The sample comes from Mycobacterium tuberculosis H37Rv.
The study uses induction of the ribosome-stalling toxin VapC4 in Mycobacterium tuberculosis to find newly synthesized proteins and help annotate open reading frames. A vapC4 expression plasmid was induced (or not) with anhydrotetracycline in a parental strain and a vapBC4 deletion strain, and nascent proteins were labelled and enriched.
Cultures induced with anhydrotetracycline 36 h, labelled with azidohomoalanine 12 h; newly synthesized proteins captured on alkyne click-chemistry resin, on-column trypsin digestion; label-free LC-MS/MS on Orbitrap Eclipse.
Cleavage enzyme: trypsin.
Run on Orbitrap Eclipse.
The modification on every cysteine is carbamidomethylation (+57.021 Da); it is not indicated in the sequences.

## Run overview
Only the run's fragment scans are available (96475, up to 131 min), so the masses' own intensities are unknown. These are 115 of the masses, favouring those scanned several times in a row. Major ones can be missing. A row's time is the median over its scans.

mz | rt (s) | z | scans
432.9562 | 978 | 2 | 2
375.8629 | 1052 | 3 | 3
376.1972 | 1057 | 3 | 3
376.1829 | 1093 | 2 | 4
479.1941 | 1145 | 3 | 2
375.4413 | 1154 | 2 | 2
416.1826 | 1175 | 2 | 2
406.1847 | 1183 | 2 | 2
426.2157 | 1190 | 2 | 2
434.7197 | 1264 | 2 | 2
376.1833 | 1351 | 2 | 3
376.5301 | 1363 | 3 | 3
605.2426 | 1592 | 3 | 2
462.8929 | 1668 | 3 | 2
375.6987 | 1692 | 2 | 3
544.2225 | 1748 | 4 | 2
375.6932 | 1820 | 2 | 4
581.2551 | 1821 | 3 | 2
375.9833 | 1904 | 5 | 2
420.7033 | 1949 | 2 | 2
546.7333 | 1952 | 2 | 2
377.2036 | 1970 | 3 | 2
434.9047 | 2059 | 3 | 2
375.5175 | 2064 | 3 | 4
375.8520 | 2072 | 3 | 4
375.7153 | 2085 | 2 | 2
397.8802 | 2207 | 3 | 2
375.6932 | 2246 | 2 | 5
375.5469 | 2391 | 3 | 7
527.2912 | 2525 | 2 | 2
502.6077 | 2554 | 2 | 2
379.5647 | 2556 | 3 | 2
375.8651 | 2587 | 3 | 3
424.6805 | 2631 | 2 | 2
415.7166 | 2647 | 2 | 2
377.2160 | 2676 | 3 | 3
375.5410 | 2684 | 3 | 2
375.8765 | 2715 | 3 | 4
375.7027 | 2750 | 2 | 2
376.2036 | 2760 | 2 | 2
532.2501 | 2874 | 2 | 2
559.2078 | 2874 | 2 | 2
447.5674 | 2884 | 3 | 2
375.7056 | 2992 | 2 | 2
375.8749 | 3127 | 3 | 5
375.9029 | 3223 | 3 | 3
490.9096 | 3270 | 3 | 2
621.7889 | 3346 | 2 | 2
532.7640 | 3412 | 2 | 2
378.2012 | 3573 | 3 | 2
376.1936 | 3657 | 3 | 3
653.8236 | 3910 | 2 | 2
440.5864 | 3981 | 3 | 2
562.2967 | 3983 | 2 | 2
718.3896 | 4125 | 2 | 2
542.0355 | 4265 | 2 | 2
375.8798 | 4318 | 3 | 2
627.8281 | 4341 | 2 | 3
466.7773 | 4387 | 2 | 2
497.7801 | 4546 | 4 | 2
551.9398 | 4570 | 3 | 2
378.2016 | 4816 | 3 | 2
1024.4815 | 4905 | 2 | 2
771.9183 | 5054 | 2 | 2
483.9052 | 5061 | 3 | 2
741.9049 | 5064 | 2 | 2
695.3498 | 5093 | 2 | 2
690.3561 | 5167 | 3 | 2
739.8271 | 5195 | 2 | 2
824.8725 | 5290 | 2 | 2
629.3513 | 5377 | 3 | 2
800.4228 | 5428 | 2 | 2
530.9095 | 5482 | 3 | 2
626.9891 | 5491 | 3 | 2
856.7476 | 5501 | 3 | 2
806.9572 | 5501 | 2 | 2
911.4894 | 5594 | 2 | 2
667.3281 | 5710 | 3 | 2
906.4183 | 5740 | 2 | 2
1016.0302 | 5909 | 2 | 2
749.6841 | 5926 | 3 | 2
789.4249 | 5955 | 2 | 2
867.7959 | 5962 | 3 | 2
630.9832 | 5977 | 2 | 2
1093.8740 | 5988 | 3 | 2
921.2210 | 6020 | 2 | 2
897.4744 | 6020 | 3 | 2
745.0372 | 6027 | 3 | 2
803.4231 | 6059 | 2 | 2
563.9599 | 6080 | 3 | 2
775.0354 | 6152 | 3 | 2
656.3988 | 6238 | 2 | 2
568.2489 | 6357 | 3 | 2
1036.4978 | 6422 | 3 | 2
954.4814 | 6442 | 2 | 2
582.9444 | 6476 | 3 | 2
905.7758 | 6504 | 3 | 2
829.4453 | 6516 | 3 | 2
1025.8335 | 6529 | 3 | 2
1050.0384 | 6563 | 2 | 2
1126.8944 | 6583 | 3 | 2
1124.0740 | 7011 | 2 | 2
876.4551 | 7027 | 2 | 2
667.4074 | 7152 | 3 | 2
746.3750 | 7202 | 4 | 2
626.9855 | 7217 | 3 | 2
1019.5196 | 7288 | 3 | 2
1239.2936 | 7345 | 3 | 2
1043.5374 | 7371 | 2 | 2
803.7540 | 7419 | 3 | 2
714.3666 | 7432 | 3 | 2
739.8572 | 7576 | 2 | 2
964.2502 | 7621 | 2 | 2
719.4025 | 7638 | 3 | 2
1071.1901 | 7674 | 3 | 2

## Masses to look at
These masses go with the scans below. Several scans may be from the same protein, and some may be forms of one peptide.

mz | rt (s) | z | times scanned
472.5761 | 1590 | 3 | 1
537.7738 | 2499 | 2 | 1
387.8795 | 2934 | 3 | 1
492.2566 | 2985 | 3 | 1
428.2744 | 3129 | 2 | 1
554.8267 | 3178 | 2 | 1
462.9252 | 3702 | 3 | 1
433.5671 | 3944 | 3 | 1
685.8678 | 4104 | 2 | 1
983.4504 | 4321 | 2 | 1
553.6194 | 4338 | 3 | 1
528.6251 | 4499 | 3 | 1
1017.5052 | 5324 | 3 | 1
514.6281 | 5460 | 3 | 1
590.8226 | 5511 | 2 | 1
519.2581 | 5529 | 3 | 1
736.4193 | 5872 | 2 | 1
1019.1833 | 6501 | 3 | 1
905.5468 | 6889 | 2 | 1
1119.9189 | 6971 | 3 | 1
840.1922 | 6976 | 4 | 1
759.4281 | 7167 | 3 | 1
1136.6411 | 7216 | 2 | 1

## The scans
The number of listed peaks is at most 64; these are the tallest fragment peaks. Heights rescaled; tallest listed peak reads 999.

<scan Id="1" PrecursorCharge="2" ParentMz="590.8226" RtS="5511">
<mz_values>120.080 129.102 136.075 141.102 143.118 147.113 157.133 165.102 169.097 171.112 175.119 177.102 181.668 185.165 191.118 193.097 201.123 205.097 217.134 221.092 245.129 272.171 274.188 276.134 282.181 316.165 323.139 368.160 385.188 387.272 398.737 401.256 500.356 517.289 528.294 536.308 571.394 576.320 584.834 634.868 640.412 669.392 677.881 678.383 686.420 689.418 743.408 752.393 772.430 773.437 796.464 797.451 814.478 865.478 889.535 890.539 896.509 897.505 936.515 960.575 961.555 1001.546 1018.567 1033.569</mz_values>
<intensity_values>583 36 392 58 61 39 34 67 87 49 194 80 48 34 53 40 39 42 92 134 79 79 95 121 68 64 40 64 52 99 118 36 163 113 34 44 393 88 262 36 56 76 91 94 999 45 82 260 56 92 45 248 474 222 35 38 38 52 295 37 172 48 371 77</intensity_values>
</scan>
Annotated peaks: 120.080: imm(F); 136.075: imm(Y); 936.515: y8; 752.393: y6; 865.478: y7; 175.119: y1; 517.289: y9^2; 217.134: a2; 245.129: b2; 1033.569: y9; 282.181: internal PAL; 316.165: b3
Top candidate: FPALYTELAR [0.99]

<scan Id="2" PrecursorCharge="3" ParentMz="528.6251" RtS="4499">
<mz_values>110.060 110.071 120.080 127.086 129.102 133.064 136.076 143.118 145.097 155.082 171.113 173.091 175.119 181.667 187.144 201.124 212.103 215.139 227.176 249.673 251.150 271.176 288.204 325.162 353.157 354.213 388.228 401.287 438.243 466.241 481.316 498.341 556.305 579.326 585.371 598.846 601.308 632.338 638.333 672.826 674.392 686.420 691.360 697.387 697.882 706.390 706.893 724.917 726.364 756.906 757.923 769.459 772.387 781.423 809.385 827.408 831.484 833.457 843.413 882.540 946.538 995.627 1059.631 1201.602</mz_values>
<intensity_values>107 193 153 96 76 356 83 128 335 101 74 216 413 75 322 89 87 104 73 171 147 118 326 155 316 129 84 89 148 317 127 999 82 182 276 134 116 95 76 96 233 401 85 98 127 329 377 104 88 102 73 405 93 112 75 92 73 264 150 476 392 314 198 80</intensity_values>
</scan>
Annotated peaks: 498.341: y4; 882.540: y8-CH4SO; 175.119: y1; 769.459: y7-CH4SO; 686.420: y6; 946.538: y8; 706.893: y13^2 13C; 145.097: a2; 706.390: y13^2; 288.204: y2; 353.157: internal GSAH; 995.627: y9-CH4SO; 585.371: y5; 833.457: y7; 674.392: y13-CH4SO^2; 173.091: b2; 1059.631: y9; 110.071: imm(H); 249.673: y4^2; 251.150: internal HL; 598.846: y10^2; 697.882: y13-NH3^2; 481.316: y4-NH3; 271.176: y2-NH3; 724.917: y14-CH4SO^2; 756.906: y14^2; 155.082: b2-H2O; 697.387: y13-H2O^2; 401.287: y3; 212.103: b3-H2O; 638.333: b7; 227.176: internal LL
Top candidate: ATGSAHLLM[+15.9949]TSPLLR [0.99]

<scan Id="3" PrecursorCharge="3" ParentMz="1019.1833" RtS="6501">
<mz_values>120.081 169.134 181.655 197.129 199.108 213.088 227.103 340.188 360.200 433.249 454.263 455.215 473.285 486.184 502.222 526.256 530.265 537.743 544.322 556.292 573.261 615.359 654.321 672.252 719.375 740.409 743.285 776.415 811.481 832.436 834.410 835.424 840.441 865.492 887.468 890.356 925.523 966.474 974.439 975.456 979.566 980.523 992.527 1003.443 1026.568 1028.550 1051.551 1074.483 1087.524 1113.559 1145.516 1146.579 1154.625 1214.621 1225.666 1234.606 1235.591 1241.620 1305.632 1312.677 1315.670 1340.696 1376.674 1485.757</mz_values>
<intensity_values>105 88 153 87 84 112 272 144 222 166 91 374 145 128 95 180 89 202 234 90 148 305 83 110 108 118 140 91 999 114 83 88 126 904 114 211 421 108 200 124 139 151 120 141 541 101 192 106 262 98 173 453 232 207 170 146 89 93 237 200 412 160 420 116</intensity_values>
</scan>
Annotated peaks: 811.481: y8; 1026.568: y10; 925.523: y9; 1376.674: b13; 455.215: internal PELD; 615.359: y6; 1087.524: b10; 1305.632: b12; 544.322: y5; 1154.625: y11; 360.200: y3; 1312.677: b13-CH4SO; 974.439: b9; 526.256: internal PELDA; 1225.666: y12; 1340.696: y13; 1234.606: b11; 473.285: y4; 340.188: internal PEL; 840.441: y16^2; 120.081: imm(F)
Top candidate: GLTM[+15.9949]AAEHFLFAAPELDAQTNPVAAINAR [0.99]

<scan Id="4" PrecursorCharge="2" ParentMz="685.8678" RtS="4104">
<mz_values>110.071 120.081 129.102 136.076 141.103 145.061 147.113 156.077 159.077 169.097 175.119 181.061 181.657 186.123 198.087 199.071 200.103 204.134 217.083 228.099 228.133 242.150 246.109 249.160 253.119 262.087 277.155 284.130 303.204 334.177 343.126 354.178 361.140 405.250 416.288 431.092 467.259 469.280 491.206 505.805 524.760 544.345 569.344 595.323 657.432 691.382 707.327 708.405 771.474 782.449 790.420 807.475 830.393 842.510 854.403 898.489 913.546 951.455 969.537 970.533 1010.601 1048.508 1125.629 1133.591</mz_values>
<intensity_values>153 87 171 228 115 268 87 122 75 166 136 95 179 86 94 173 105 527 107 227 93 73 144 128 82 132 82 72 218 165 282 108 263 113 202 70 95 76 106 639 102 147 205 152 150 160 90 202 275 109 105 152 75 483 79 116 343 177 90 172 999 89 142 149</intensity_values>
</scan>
Annotated peaks: 1010.601: y10; 505.805: y10^2; 204.134: y2; 842.510: y8; 913.546: y9; 343.126: b4-H2O; 771.474: y7; 145.061: b2; 361.140: b4; 228.099: b3-H2O; 303.204: y3; 416.288: y4; 199.071: internal TD-H2O; 129.102: y1-H2O; 169.097: internal PA; 595.323: internal PAANLQ; 657.432: y6; 544.345: y5; 246.109: b3; 1125.629: y11; 141.103: internal PA-CO; 354.178: internal PAAN; 217.083: internal TD; 467.259: internal PAANL; 228.133: internal NL; 147.113: y1; 186.123: y2-H2O; 469.280: internal NLQL; 159.077: internal GT; 242.150: internal LQ
Top candidate: SGTDPAANLQLVGK [0.99]

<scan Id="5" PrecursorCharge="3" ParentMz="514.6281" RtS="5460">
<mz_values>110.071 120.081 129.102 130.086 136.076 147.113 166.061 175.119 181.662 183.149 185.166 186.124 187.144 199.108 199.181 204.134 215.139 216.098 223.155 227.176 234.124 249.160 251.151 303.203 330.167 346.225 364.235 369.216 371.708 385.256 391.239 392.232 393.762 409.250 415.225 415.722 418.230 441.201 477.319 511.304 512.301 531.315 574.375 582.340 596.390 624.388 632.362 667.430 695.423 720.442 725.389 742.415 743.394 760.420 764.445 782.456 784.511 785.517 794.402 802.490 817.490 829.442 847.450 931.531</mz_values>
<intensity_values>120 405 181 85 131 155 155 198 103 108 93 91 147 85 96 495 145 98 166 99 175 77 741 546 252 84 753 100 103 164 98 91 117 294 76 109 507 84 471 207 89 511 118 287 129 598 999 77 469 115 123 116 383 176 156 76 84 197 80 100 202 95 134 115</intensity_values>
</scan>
Annotated peaks: 632.362: y6; 364.235: b3; 251.151: b2; 624.388: b5; 303.203: y3; 531.315: y5; 418.230: y4; 204.134: y2; 477.319: b4; 695.423: b6; 120.081: imm(F); 743.394: y7-NH3; 330.167: internal TLD; 511.304: internal HILF; 129.102: y1-H2O; 760.420: y7; 223.155: a2; 764.445: b7-H2O; 147.113: y1; 187.144: internal TL-CO; 215.139: internal TL; 847.450: y8; 596.390: a5; 110.071: imm(H); 742.415: y7-H2O; 415.722: y8-NH3^2; 371.708: y7-H2O^2; 227.176: internal IL; 216.098: internal SQ; 199.181: internal IL-CO; 829.442: y8-H2O; 186.124: y2-H2O; 130.086: y1-NH3; 346.225: b3-H2O; 667.430: a6; 782.456: b7; 415.225: y8-H2O^2
Top candidate: IHILFASQTLDVGK [0.99]

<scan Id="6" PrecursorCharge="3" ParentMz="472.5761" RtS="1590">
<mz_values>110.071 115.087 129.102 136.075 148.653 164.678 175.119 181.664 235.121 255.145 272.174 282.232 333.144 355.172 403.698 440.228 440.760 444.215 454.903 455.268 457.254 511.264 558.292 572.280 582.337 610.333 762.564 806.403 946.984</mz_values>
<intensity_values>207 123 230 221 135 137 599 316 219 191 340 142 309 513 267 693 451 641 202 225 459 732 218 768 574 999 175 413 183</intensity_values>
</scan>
Annotated peaks: 610.333: b6; 572.280: y5; 511.264: b5; 440.228: b4; 175.119: y1; 582.337: a6; 355.172: y6^2; 457.254: y4; 806.403: y7; 403.698: y7^2; 235.121: internal PH; 110.071: imm(H)
Top candidate: RPADAVPHDQPGR [0.98]

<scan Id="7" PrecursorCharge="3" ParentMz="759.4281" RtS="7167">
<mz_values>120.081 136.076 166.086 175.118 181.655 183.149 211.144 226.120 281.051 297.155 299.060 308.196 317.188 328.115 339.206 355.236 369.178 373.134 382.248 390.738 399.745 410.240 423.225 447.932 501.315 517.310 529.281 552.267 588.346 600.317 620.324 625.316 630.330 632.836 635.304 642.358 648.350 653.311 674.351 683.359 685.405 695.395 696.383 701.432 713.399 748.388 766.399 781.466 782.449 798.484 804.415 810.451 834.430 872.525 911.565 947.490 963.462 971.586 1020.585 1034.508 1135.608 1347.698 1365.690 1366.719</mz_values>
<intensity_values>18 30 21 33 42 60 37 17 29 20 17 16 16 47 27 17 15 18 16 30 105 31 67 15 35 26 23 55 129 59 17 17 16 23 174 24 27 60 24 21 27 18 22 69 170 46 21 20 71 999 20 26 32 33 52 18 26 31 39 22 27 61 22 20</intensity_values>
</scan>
Annotated peaks: 798.484: y8; 713.399: b6; 588.346: y6; 399.745: y8^2; 782.449: y15^2; 701.432: y7; 423.225: internal PPLD; 1347.698: b12-H2O; 183.149: internal LP-CO; 653.311: internal PPLDET; 600.317: b5; 552.267: internal PPLDE; 911.565: y9; 1020.585: b9; 211.144: internal LP; 501.315: y5; 175.118: y1; 410.240: b4; 390.738: y8-H2O^2; 685.405: a6; 1135.608: b10; 339.206: internal PQL; 810.451: b7; 642.358: internal PQLW[+3.9949]L; 529.281: internal PQLW[+3.9949]; 1365.690: b12; 696.383: b6-NH3; 297.155: b3; 781.466: y8-NH3; 695.395: b6-H2O; 620.324: y12-NH3^2; 226.120: internal PQ; 308.196: internal LPP; 382.248: a4
Top candidate: APQLW[+3.9949]LPPLDETIPLSAALAR [0.90]

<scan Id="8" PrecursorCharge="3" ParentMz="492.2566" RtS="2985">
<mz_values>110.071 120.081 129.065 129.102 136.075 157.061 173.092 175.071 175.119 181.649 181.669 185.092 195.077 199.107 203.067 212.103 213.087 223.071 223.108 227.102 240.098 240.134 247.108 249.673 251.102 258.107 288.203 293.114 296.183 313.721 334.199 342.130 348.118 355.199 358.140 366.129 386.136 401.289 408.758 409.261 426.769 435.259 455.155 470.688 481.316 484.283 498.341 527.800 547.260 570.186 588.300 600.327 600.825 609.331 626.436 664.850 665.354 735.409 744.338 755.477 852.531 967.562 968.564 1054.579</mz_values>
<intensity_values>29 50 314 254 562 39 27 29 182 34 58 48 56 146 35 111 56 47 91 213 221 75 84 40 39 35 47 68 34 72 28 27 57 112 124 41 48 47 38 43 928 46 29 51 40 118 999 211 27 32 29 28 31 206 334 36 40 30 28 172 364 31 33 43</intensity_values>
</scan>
Annotated peaks: 498.341: y4; 426.769: y7^2; 136.075: imm(Y); 852.531: y7; 626.436: y5; 240.098: b2-H2O; 227.102: internal PE; 527.800: y9^2; 609.331: y10^2; 175.119: y1; 755.477: y6; 199.107: internal PE-CO; 484.283: y8^2; 355.199: internal PEK; 223.108: internal YS-CO; 313.721: y5^2; 348.118: internal YSD-H2O; 213.087: internal DP; 185.092: internal DP-CO; 288.203: y2; 401.289: y3; 1054.579: y9; 366.129: internal YSD; 249.673: y4^2; 665.354: y11-NH3^2 13C; 481.316: y4-NH3; 251.102: internal YS; 664.850: y11-NH3^2; 258.107: b2; 203.067: internal SD; 968.564: y8 13C; 967.562: y8; 600.825: y10-NH3^2; 175.071: internal SD-CO; 600.327: y10-H2O^2; 342.130: internal DPE
Top candidate: EQYSDPEKPILR [0.99]

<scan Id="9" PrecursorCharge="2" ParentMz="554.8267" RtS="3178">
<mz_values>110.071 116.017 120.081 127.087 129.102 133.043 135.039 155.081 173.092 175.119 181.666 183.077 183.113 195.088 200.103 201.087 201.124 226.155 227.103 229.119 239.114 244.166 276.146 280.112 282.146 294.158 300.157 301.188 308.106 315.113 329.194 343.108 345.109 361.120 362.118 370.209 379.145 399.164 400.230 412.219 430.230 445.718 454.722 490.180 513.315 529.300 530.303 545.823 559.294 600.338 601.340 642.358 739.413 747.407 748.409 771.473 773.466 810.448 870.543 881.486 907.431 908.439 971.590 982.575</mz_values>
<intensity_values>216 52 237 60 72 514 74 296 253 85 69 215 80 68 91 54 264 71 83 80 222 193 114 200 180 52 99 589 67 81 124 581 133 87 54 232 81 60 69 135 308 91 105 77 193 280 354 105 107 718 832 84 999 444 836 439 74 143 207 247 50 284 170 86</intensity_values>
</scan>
Annotated peaks: 771.473: y7; 239.114: b2; 110.071: imm(H); 870.543: y8; 971.590: y9; 545.823: parent-H2O^2; 175.119: y1
Top candidate: HTVPLATTLR [0.90]
Probably co-isolated: EACFAVEGPK [z=2] - 201.087: b2; 244.166: y2; 301.188: y3; 361.120: b3; 430.230: y4; 529.300: y5; 600.338: y6; 747.407: y7; 907.431: y8

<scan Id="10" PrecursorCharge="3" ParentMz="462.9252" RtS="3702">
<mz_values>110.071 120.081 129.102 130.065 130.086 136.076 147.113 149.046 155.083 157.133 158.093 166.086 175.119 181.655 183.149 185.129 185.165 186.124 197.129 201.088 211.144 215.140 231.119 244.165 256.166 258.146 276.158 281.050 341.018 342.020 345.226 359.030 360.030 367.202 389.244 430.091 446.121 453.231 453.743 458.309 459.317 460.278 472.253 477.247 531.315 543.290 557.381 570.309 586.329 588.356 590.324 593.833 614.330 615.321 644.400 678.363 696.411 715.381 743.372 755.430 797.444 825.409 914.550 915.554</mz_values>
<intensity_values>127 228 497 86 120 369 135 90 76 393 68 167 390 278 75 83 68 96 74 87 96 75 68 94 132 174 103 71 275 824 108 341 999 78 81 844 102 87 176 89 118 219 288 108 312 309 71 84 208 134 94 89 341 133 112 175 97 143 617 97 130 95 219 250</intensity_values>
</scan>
Annotated peaks: 743.372: b7; 129.102: y1-H2O; 614.330: b6; 531.315: y5; 543.290: b5; 472.253: b4; 460.278: y4; 586.329: a6; 258.146: y2-H2O; 147.113: y1; 256.166: internal IAA; 130.086: y1-NH3; 644.400: y6; 276.158: y2; 755.430: y7-H2O; 389.244: y3
Top candidate: IRSDAAEIAALEK [0.99]

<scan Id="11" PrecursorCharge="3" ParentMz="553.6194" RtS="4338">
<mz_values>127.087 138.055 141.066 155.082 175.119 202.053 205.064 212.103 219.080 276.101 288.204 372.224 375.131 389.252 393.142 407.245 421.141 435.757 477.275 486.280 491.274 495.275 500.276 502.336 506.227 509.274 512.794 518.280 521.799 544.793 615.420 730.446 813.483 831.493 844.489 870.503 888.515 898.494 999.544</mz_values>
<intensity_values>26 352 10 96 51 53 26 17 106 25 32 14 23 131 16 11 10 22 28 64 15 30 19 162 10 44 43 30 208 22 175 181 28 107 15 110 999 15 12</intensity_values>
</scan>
Annotated peaks: -
Top candidate: QIIGVEDAYHIESGK [0.60]
Probably co-isolated: AM[+15.9949]GTDLLTIR [z=2] - 175.119: y1; 219.080: b2; 276.101: b3; 288.204: y2; 389.252: y3; 502.336: y4; 615.420: y5; 730.446: y6; 831.493: y7; 888.515: y8

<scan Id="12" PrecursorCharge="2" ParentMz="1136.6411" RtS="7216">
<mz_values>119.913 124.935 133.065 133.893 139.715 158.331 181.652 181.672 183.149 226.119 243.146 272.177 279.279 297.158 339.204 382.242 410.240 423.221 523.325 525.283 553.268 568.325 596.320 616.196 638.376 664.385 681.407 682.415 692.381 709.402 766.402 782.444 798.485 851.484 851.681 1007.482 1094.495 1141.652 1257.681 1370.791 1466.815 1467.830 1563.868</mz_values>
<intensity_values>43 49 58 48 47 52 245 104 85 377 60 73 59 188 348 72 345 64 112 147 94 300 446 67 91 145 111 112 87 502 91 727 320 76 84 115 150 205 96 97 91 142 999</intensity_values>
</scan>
Relative to scan 7, the neutral mass is about 3.99 Da lighter. Recurring here: scan 7's b3, b4, y8 and y15^2. Moved by the same mass: scan 7's b5 to 596.320, b6 to 709.402.
Annotated peaks: 1563.868: y15; 782.444: y15^2; 709.402: b6; 596.320: b5; 226.119: internal PQ; 339.204: internal PQL; 410.240: b4; 798.485: y8; 568.325: a5; 1141.652: y11; 297.158: b3; 525.283: internal PQLW; 1467.830: y14 13C; 681.407: a6; 1466.815: y14; 692.381: b6-NH3; 382.242: a4
Top candidate: APQLWLPPLDETIPLSAALAR [0.90]

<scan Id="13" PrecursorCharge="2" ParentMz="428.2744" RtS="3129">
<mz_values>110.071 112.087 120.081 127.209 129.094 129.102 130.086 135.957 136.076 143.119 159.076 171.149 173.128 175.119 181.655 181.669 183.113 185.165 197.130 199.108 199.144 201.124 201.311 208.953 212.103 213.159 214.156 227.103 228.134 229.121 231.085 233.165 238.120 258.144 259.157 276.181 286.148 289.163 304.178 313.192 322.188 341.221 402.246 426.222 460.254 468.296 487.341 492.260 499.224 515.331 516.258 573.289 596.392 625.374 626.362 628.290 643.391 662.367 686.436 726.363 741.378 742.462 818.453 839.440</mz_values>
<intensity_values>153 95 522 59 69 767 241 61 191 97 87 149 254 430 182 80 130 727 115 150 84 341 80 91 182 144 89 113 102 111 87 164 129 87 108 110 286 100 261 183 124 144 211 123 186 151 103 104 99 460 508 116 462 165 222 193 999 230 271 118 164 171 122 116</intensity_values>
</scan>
Annotated peaks: 643.391: y5; 185.165: a2; 515.331: y4; 175.119: y1; 286.148: y2-NH3; 626.362: y5-NH3; 402.246: y3; 742.462: y6; 341.221: b3; 213.159: b2; 112.087: imm(R-NH3)
Top candidate: LVQLVQR [0.98]

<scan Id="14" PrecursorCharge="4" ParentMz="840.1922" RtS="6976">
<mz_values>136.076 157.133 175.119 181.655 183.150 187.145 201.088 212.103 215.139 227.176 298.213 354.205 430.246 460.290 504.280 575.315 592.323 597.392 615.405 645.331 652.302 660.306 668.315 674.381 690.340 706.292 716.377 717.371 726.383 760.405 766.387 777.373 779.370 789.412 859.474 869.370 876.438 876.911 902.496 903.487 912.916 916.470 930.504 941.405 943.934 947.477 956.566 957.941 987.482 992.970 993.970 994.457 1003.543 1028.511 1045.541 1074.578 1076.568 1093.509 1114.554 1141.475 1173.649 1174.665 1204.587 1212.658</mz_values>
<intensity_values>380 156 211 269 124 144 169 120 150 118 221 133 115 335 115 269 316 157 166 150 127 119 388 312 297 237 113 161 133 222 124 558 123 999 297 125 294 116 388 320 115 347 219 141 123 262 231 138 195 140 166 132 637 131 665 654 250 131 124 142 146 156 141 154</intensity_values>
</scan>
Annotated peaks: 777.373: y7; 136.076: imm(Y); 916.470: b9; 690.340: y6; 876.438: y8; 947.477: y9; 298.213: b3; 157.133: a2; 1212.658: y23-H2O^2; 1204.587: y12; 1114.554: b11; 504.280: y4
Top candidate: AILLTDSDSPTYVQLINPLVDAAAVSGETQQK [0.90]
Probably co-isolated: VLHQNPAVADPM[+15.9949]GAAFDYAAEVATIDVDALTR [z=4] - 175.119: y1; 460.290: y4; 575.315: y5; 592.323: b5; 674.381: y6; 760.405: b7; 789.412: y7; 859.474: b8; 902.496: y8; 1003.543: y9; 1045.541: b10; 1074.578: y10; 1173.649: y11

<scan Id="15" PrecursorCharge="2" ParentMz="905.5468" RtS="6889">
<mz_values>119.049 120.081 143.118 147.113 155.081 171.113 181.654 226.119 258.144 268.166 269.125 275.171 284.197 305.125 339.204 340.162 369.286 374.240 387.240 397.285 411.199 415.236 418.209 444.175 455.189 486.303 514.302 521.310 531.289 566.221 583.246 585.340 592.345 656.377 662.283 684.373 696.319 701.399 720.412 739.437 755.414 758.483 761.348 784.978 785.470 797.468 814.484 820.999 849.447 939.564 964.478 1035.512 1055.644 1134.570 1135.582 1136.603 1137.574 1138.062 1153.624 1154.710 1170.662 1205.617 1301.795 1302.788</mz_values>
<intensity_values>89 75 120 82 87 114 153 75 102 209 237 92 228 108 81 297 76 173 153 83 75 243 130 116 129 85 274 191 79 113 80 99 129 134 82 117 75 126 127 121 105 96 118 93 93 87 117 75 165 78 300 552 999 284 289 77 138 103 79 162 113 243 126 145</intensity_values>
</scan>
Annotated peaks: 1055.644: y11; 514.302: internal PGLFV; 415.236: internal PGLF; 284.197: internal VIA; 268.166: internal VAP; 1154.710: y12; 1302.788: y13 13C; 656.377: b7; 1301.795: y13; 143.118: a2; 171.113: b2; 258.144: internal SAV; 758.483: y8; 784.978: y16^2; 147.113: y1; 339.204: b4; 226.119: internal APG; 120.081: imm(F)
Top candidate: AVAPGLFVPTVIASAVVAK [0.90]

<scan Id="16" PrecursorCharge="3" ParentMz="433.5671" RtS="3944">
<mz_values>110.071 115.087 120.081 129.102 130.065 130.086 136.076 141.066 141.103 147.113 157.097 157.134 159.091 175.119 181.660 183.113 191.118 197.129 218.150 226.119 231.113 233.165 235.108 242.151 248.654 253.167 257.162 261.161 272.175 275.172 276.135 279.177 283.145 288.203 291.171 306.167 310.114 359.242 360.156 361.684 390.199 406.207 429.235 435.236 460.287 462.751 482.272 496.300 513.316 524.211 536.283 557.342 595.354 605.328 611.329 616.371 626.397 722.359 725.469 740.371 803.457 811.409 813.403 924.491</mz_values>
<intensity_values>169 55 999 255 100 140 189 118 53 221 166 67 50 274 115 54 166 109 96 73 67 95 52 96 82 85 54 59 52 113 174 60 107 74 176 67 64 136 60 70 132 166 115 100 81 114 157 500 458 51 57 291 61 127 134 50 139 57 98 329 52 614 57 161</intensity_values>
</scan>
Annotated peaks: 120.081: imm(F); 811.409: y7; 496.300: y4; 740.371: y6; 175.119: y1; 129.102: a2; 276.135: internal GAF; 110.071: imm(H); 406.207: y7^2; 157.097: b2; 924.491: y8; 359.242: y3; 611.329: y5; 462.751: y8^2; 233.165: internal FL-CO; 248.654: y4^2; 288.203: y2; 361.684: y6-H2O^2; 306.167: y5^2; 261.161: internal FL; 536.283: y9^2; 722.359: y6-H2O
Top candidate: VGAFLAEDHALR [0.99]

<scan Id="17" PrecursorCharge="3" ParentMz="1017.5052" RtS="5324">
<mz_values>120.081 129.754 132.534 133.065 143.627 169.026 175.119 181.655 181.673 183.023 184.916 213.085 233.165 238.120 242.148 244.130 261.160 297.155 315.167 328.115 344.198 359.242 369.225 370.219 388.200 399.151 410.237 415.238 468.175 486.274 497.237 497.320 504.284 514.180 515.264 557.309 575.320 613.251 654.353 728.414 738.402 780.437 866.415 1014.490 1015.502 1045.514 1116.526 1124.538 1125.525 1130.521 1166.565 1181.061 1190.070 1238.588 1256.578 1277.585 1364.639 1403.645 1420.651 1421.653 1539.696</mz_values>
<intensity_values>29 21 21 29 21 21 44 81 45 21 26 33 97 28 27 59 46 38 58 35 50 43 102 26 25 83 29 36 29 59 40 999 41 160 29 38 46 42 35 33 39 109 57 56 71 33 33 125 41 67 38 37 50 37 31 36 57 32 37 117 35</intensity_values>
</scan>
Annotated peaks: 497.320: y4; 1124.538: y21^2; 780.437: y7; 233.165: a2; 1015.502: b10; 244.130: internal TAA; 486.274: b5-H2O; 315.167: internal TAAA; 1364.639: y12-H2O; 344.198: b3-H2O; 575.320: b6; 261.160: b2; 504.284: b5; 557.309: b6-H2O; 1166.565: y10; 1238.588: y23^2; 415.238: b4-H2O; 213.085: internal PD; 120.081: imm(F); 242.148: internal AAV
Top candidate: LFTAAAVEPDPGTVIADTDEQEPADPPRK [0.90]

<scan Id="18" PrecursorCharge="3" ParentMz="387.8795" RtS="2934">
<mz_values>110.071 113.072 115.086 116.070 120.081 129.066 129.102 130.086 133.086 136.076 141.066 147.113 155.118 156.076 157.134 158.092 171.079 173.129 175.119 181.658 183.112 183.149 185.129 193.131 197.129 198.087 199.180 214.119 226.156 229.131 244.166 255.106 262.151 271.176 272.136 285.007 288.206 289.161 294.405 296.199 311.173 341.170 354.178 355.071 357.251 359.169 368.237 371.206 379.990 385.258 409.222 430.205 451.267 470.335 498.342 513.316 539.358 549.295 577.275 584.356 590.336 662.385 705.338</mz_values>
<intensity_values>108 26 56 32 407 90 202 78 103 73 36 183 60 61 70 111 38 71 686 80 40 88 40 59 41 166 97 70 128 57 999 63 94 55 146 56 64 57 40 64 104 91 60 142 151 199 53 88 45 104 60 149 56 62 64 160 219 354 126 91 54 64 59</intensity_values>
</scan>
Annotated peaks: 175.119: y1; 120.081: imm(F); 359.169: b3; 513.316: y5; 430.205: b4; 577.275: b5; 158.092: y1-NH3; 385.258: y3; 584.356: y6; 288.206: y2; 705.338: b7; 193.131: y3^2; 271.176: y2-NH3; 368.237: y3-NH3; 171.079: b3-H2O^2
Top candidate: RSDAFAGAPIR via the M+1 peak [0.99]

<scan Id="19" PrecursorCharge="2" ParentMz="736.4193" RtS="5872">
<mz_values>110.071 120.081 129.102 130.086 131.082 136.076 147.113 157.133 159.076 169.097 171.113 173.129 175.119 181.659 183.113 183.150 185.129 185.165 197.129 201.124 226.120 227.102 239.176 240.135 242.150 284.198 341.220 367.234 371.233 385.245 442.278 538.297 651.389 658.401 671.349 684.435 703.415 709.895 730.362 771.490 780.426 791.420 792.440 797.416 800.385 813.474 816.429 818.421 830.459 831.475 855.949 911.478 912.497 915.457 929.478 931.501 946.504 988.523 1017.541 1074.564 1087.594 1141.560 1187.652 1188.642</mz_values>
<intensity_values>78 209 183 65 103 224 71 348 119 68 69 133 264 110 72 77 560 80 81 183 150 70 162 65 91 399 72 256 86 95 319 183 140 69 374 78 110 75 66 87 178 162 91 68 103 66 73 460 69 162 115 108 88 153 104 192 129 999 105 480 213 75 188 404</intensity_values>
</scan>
Annotated peaks: 988.523: y10; 185.129: b2; 818.421: y8; 1188.642: y12; 284.198: b3; 671.349: y7; 157.133: a2; 442.278: y4; 175.119: y1; 367.234: b4-H2O; 1087.594: y11; 120.081: imm(F); 931.501: y9; 201.124: internal VT; 173.129: internal VT-CO; 385.245: b4; 197.129: internal PV; 183.113: internal VT-H2O; 171.113: internal GL; 169.097: internal AP
Top candidate: ALVTVGLFGGDAPVR [0.99]
Probably co-isolated: IAVIGADGAAQLLMK [z=2] - 147.113: y1; 703.415: y6; 831.475: y8; 946.504: y9; 1017.541: y10; 1074.564: y11; 1187.652: y12

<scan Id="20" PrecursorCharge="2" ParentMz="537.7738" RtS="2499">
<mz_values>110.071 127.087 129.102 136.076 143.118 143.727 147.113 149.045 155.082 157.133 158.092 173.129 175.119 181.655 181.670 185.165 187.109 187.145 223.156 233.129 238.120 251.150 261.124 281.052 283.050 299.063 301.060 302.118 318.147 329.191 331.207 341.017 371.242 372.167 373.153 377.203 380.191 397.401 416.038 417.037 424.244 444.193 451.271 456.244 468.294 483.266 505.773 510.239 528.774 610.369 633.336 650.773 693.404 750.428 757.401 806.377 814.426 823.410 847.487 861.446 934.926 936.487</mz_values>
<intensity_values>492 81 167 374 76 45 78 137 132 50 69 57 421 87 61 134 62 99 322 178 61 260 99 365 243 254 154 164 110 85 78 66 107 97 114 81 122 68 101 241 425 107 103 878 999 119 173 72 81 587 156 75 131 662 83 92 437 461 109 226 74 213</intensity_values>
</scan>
Annotated peaks: 468.294: y4; 456.244: y9^2; 750.428: y8-CH4SO; 610.369: y6; 814.426: y8; 424.244: y9-CH4SO^2; 175.119: y1; 136.076: imm(Y); 233.129: a2; 505.773: parent-CH4SO^2; 302.118: internal PGM[+15.9949]; 693.404: y7-CH4SO; 373.153: internal PGM[+15.9949]A; 318.147: b3; 444.193: internal PGM[+15.9949]AA; 371.242: y3; 451.271: y4-NH3; 261.124: b2; 757.401: y7; 528.774: parent-H2O^2; 158.092: y1-NH3
Top candidate: YPGM[+15.9949]AAPPVR [0.99]

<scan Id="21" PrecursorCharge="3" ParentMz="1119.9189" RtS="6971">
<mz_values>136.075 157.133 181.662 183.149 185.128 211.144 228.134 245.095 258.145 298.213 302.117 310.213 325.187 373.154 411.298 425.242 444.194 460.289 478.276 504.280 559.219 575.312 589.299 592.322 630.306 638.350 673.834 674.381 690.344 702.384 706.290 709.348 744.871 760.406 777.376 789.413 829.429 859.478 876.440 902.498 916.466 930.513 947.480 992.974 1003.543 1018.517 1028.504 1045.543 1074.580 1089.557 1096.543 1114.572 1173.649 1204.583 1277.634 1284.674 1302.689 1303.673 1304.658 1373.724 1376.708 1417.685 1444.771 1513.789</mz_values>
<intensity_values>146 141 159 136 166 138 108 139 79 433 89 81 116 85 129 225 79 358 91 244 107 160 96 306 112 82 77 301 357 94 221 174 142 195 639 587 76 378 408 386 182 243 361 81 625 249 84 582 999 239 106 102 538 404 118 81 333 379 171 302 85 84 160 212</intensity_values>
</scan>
Same neutral mass as scan 14, at another charge and at about the same time. Shared peaks include that scan's b9, b11, y4, y6, y7, y8, y9 and y12.
Annotated peaks: 777.376: y7; 298.213: b3; 876.440: y8; 1204.583: y12; 947.480: y9; 690.344: y6; 1018.517: y10; 504.280: y4; 1089.557: y11; 425.242: internal PLVD; 1513.789: y15; 916.466: b9; 185.128: b2; 136.075: imm(Y); 157.133: a2; 411.298: b4; 1277.634: b12; 325.187: internal INP; 1096.543: b11-H2O; 1114.572: b11; 589.299: internal PTYVQ; 702.384: internal PTYVQL; 1376.708: b13; 310.213: internal PLV; 258.145: y2-NH3; 829.429: b8
Top candidate: AILLTDSDSPTYVQLINPLVDAAAVSGETQQK [0.99]
Probably co-isolated: VLHQNPAVADPM[+15.9949]GAAFDYAAEVATIDVDALTR [z=3] - 460.289: y4; 478.276: b4; 592.322: b5; 674.381: y6; 789.413: y7; 859.478: b8; 902.498: y8; 930.513: b9; 1003.543: y9; 1045.543: b10; 1074.580: y10; 1173.649: y11; 1302.689: y12; 1373.724: y13; 1417.685: b14; 1444.771: y14

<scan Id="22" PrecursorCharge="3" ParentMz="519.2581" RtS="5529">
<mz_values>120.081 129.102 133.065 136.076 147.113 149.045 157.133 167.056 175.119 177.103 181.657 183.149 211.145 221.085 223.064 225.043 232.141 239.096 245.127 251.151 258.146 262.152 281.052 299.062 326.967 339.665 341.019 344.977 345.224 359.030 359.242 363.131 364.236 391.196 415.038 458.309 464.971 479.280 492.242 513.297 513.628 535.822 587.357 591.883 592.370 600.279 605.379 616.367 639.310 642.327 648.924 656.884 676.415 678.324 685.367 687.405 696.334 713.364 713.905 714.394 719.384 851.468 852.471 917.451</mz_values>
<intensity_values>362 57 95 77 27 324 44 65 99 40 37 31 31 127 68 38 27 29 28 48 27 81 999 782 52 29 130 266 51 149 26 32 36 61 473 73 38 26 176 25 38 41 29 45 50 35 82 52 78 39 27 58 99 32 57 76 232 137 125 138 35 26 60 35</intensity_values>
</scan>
Annotated peaks: 120.081: imm(F); 696.334: y6; 492.242: y4; 713.364: b6; 175.119: y1; 262.152: y2; 639.310: y5; 136.076: imm(Y); 391.196: y3; 685.367: a6; 251.151: b2; 642.327: b5; 364.236: b3; 917.451: b8; 678.324: y6-H2O; 339.665: y6-H2O^2; 245.127: y2-NH3
Top candidate: IHLYDAFGFTESR [0.99]

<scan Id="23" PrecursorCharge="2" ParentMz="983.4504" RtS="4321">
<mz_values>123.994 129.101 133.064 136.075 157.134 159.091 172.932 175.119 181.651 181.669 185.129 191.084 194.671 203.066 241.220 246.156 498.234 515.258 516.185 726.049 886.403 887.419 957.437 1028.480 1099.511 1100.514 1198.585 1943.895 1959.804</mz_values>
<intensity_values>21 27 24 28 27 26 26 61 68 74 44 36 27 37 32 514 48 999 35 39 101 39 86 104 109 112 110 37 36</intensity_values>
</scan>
Annotated peaks: 515.258: y5; 246.156: y2; 1100.514: y12 13C; 1198.585: y13; 1099.511: y12; 1028.480: y11; 886.403: y9; 957.437: y10; 175.119: y1; 498.234: y5-NH3; 185.129: b2; 203.066: internal DS; 136.075: imm(Y); 157.134: a2
Top candidate: ALDSMSYVAAAGQADPGDAR [0.90]

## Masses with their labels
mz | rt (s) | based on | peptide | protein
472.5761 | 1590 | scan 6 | RPADAVPHDQPGR | eccC3
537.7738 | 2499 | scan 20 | YPGM[+15.9949]AAPPVR | eccC3
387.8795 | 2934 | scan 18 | RSDAFAGAPIR via the M+1 peak | fadE22
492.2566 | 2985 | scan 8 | EQYSDPEKPILR | eccC3
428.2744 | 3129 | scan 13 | LVQLVQR | fadE22
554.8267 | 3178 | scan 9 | HTVPLATTLR | eccC3
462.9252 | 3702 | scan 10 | IRSDAAEIAALEK | fadE22
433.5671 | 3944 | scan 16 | VGAFLAEDHALR | fadE22
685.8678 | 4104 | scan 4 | SGTDPAANLQLVGK | Rv0480c
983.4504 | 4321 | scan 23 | ALDSMSYVAAAGQADPGDAR | Rv0480c
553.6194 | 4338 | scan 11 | QIIGVEDAYHIESGK (uncertain) | eccC3, if the peptide is right
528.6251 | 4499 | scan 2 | ATGSAHLLM[+15.9949]TSPLLR | eccC3
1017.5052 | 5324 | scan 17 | LFTAAAVEPDPGTVIADTDEQEPADPPRK | eccC3
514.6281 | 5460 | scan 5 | IHILFASQTLDVGK | eccC3
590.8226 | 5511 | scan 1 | FPALYTELAR | Rv0480c
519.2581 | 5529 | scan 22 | IHLYDAFGFTESR | Rv0480c
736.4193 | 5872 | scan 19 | ALVTVGLFGGDAPVR | fadE22
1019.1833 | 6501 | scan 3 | GLTM[+15.9949]AAEHFLFAAPELDAQTNPVAAINAR | eccC3
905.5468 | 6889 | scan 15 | AVAPGLFVPTVIASAVVAK | fadE22
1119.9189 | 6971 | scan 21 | AILLTDSDSPTYVQLINPLVDAAAVSGETQQK | eccC3
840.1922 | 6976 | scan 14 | AILLTDSDSPTYVQLINPLVDAAAVSGETQQK | eccC3
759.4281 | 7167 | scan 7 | APQLW[+3.9949]LPPLDETIPLSAALAR | eccC3
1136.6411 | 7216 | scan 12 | APQLWLPPLDETIPLSAALAR | eccC3

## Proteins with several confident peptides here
- Scans 1, 4, 22 and 23: 4 peptides of Hydrolase Rv0480c (Rv0480c, P9WJ01). These scans cover residues 10-23, 111-123, 151-160 and 190-209 of its 280 residues.
- Scans 2, 3, 5, 6, 7, 8, 9, 12, 14, 17, 20 and 21: 10 peptides of ESX-3 secretion system protein EccC3 (eccC3, P9WNA9). These scans cover residues 163-172, 350-361, 626-639, 724-752, 768-788, 1009-1060, 1246-1260 and 1295-1326 of its 1330 residues. Scan 11 may belong here too.
- Scans 10, 13, 15, 16, 18 and 19: 6 peptides of Probable acyl-CoA dehydrogenase FadE22 (fadE22, I6X654). These scans cover residues 81-99, 325-339, 368-380 and 598-627 of its 721 residues.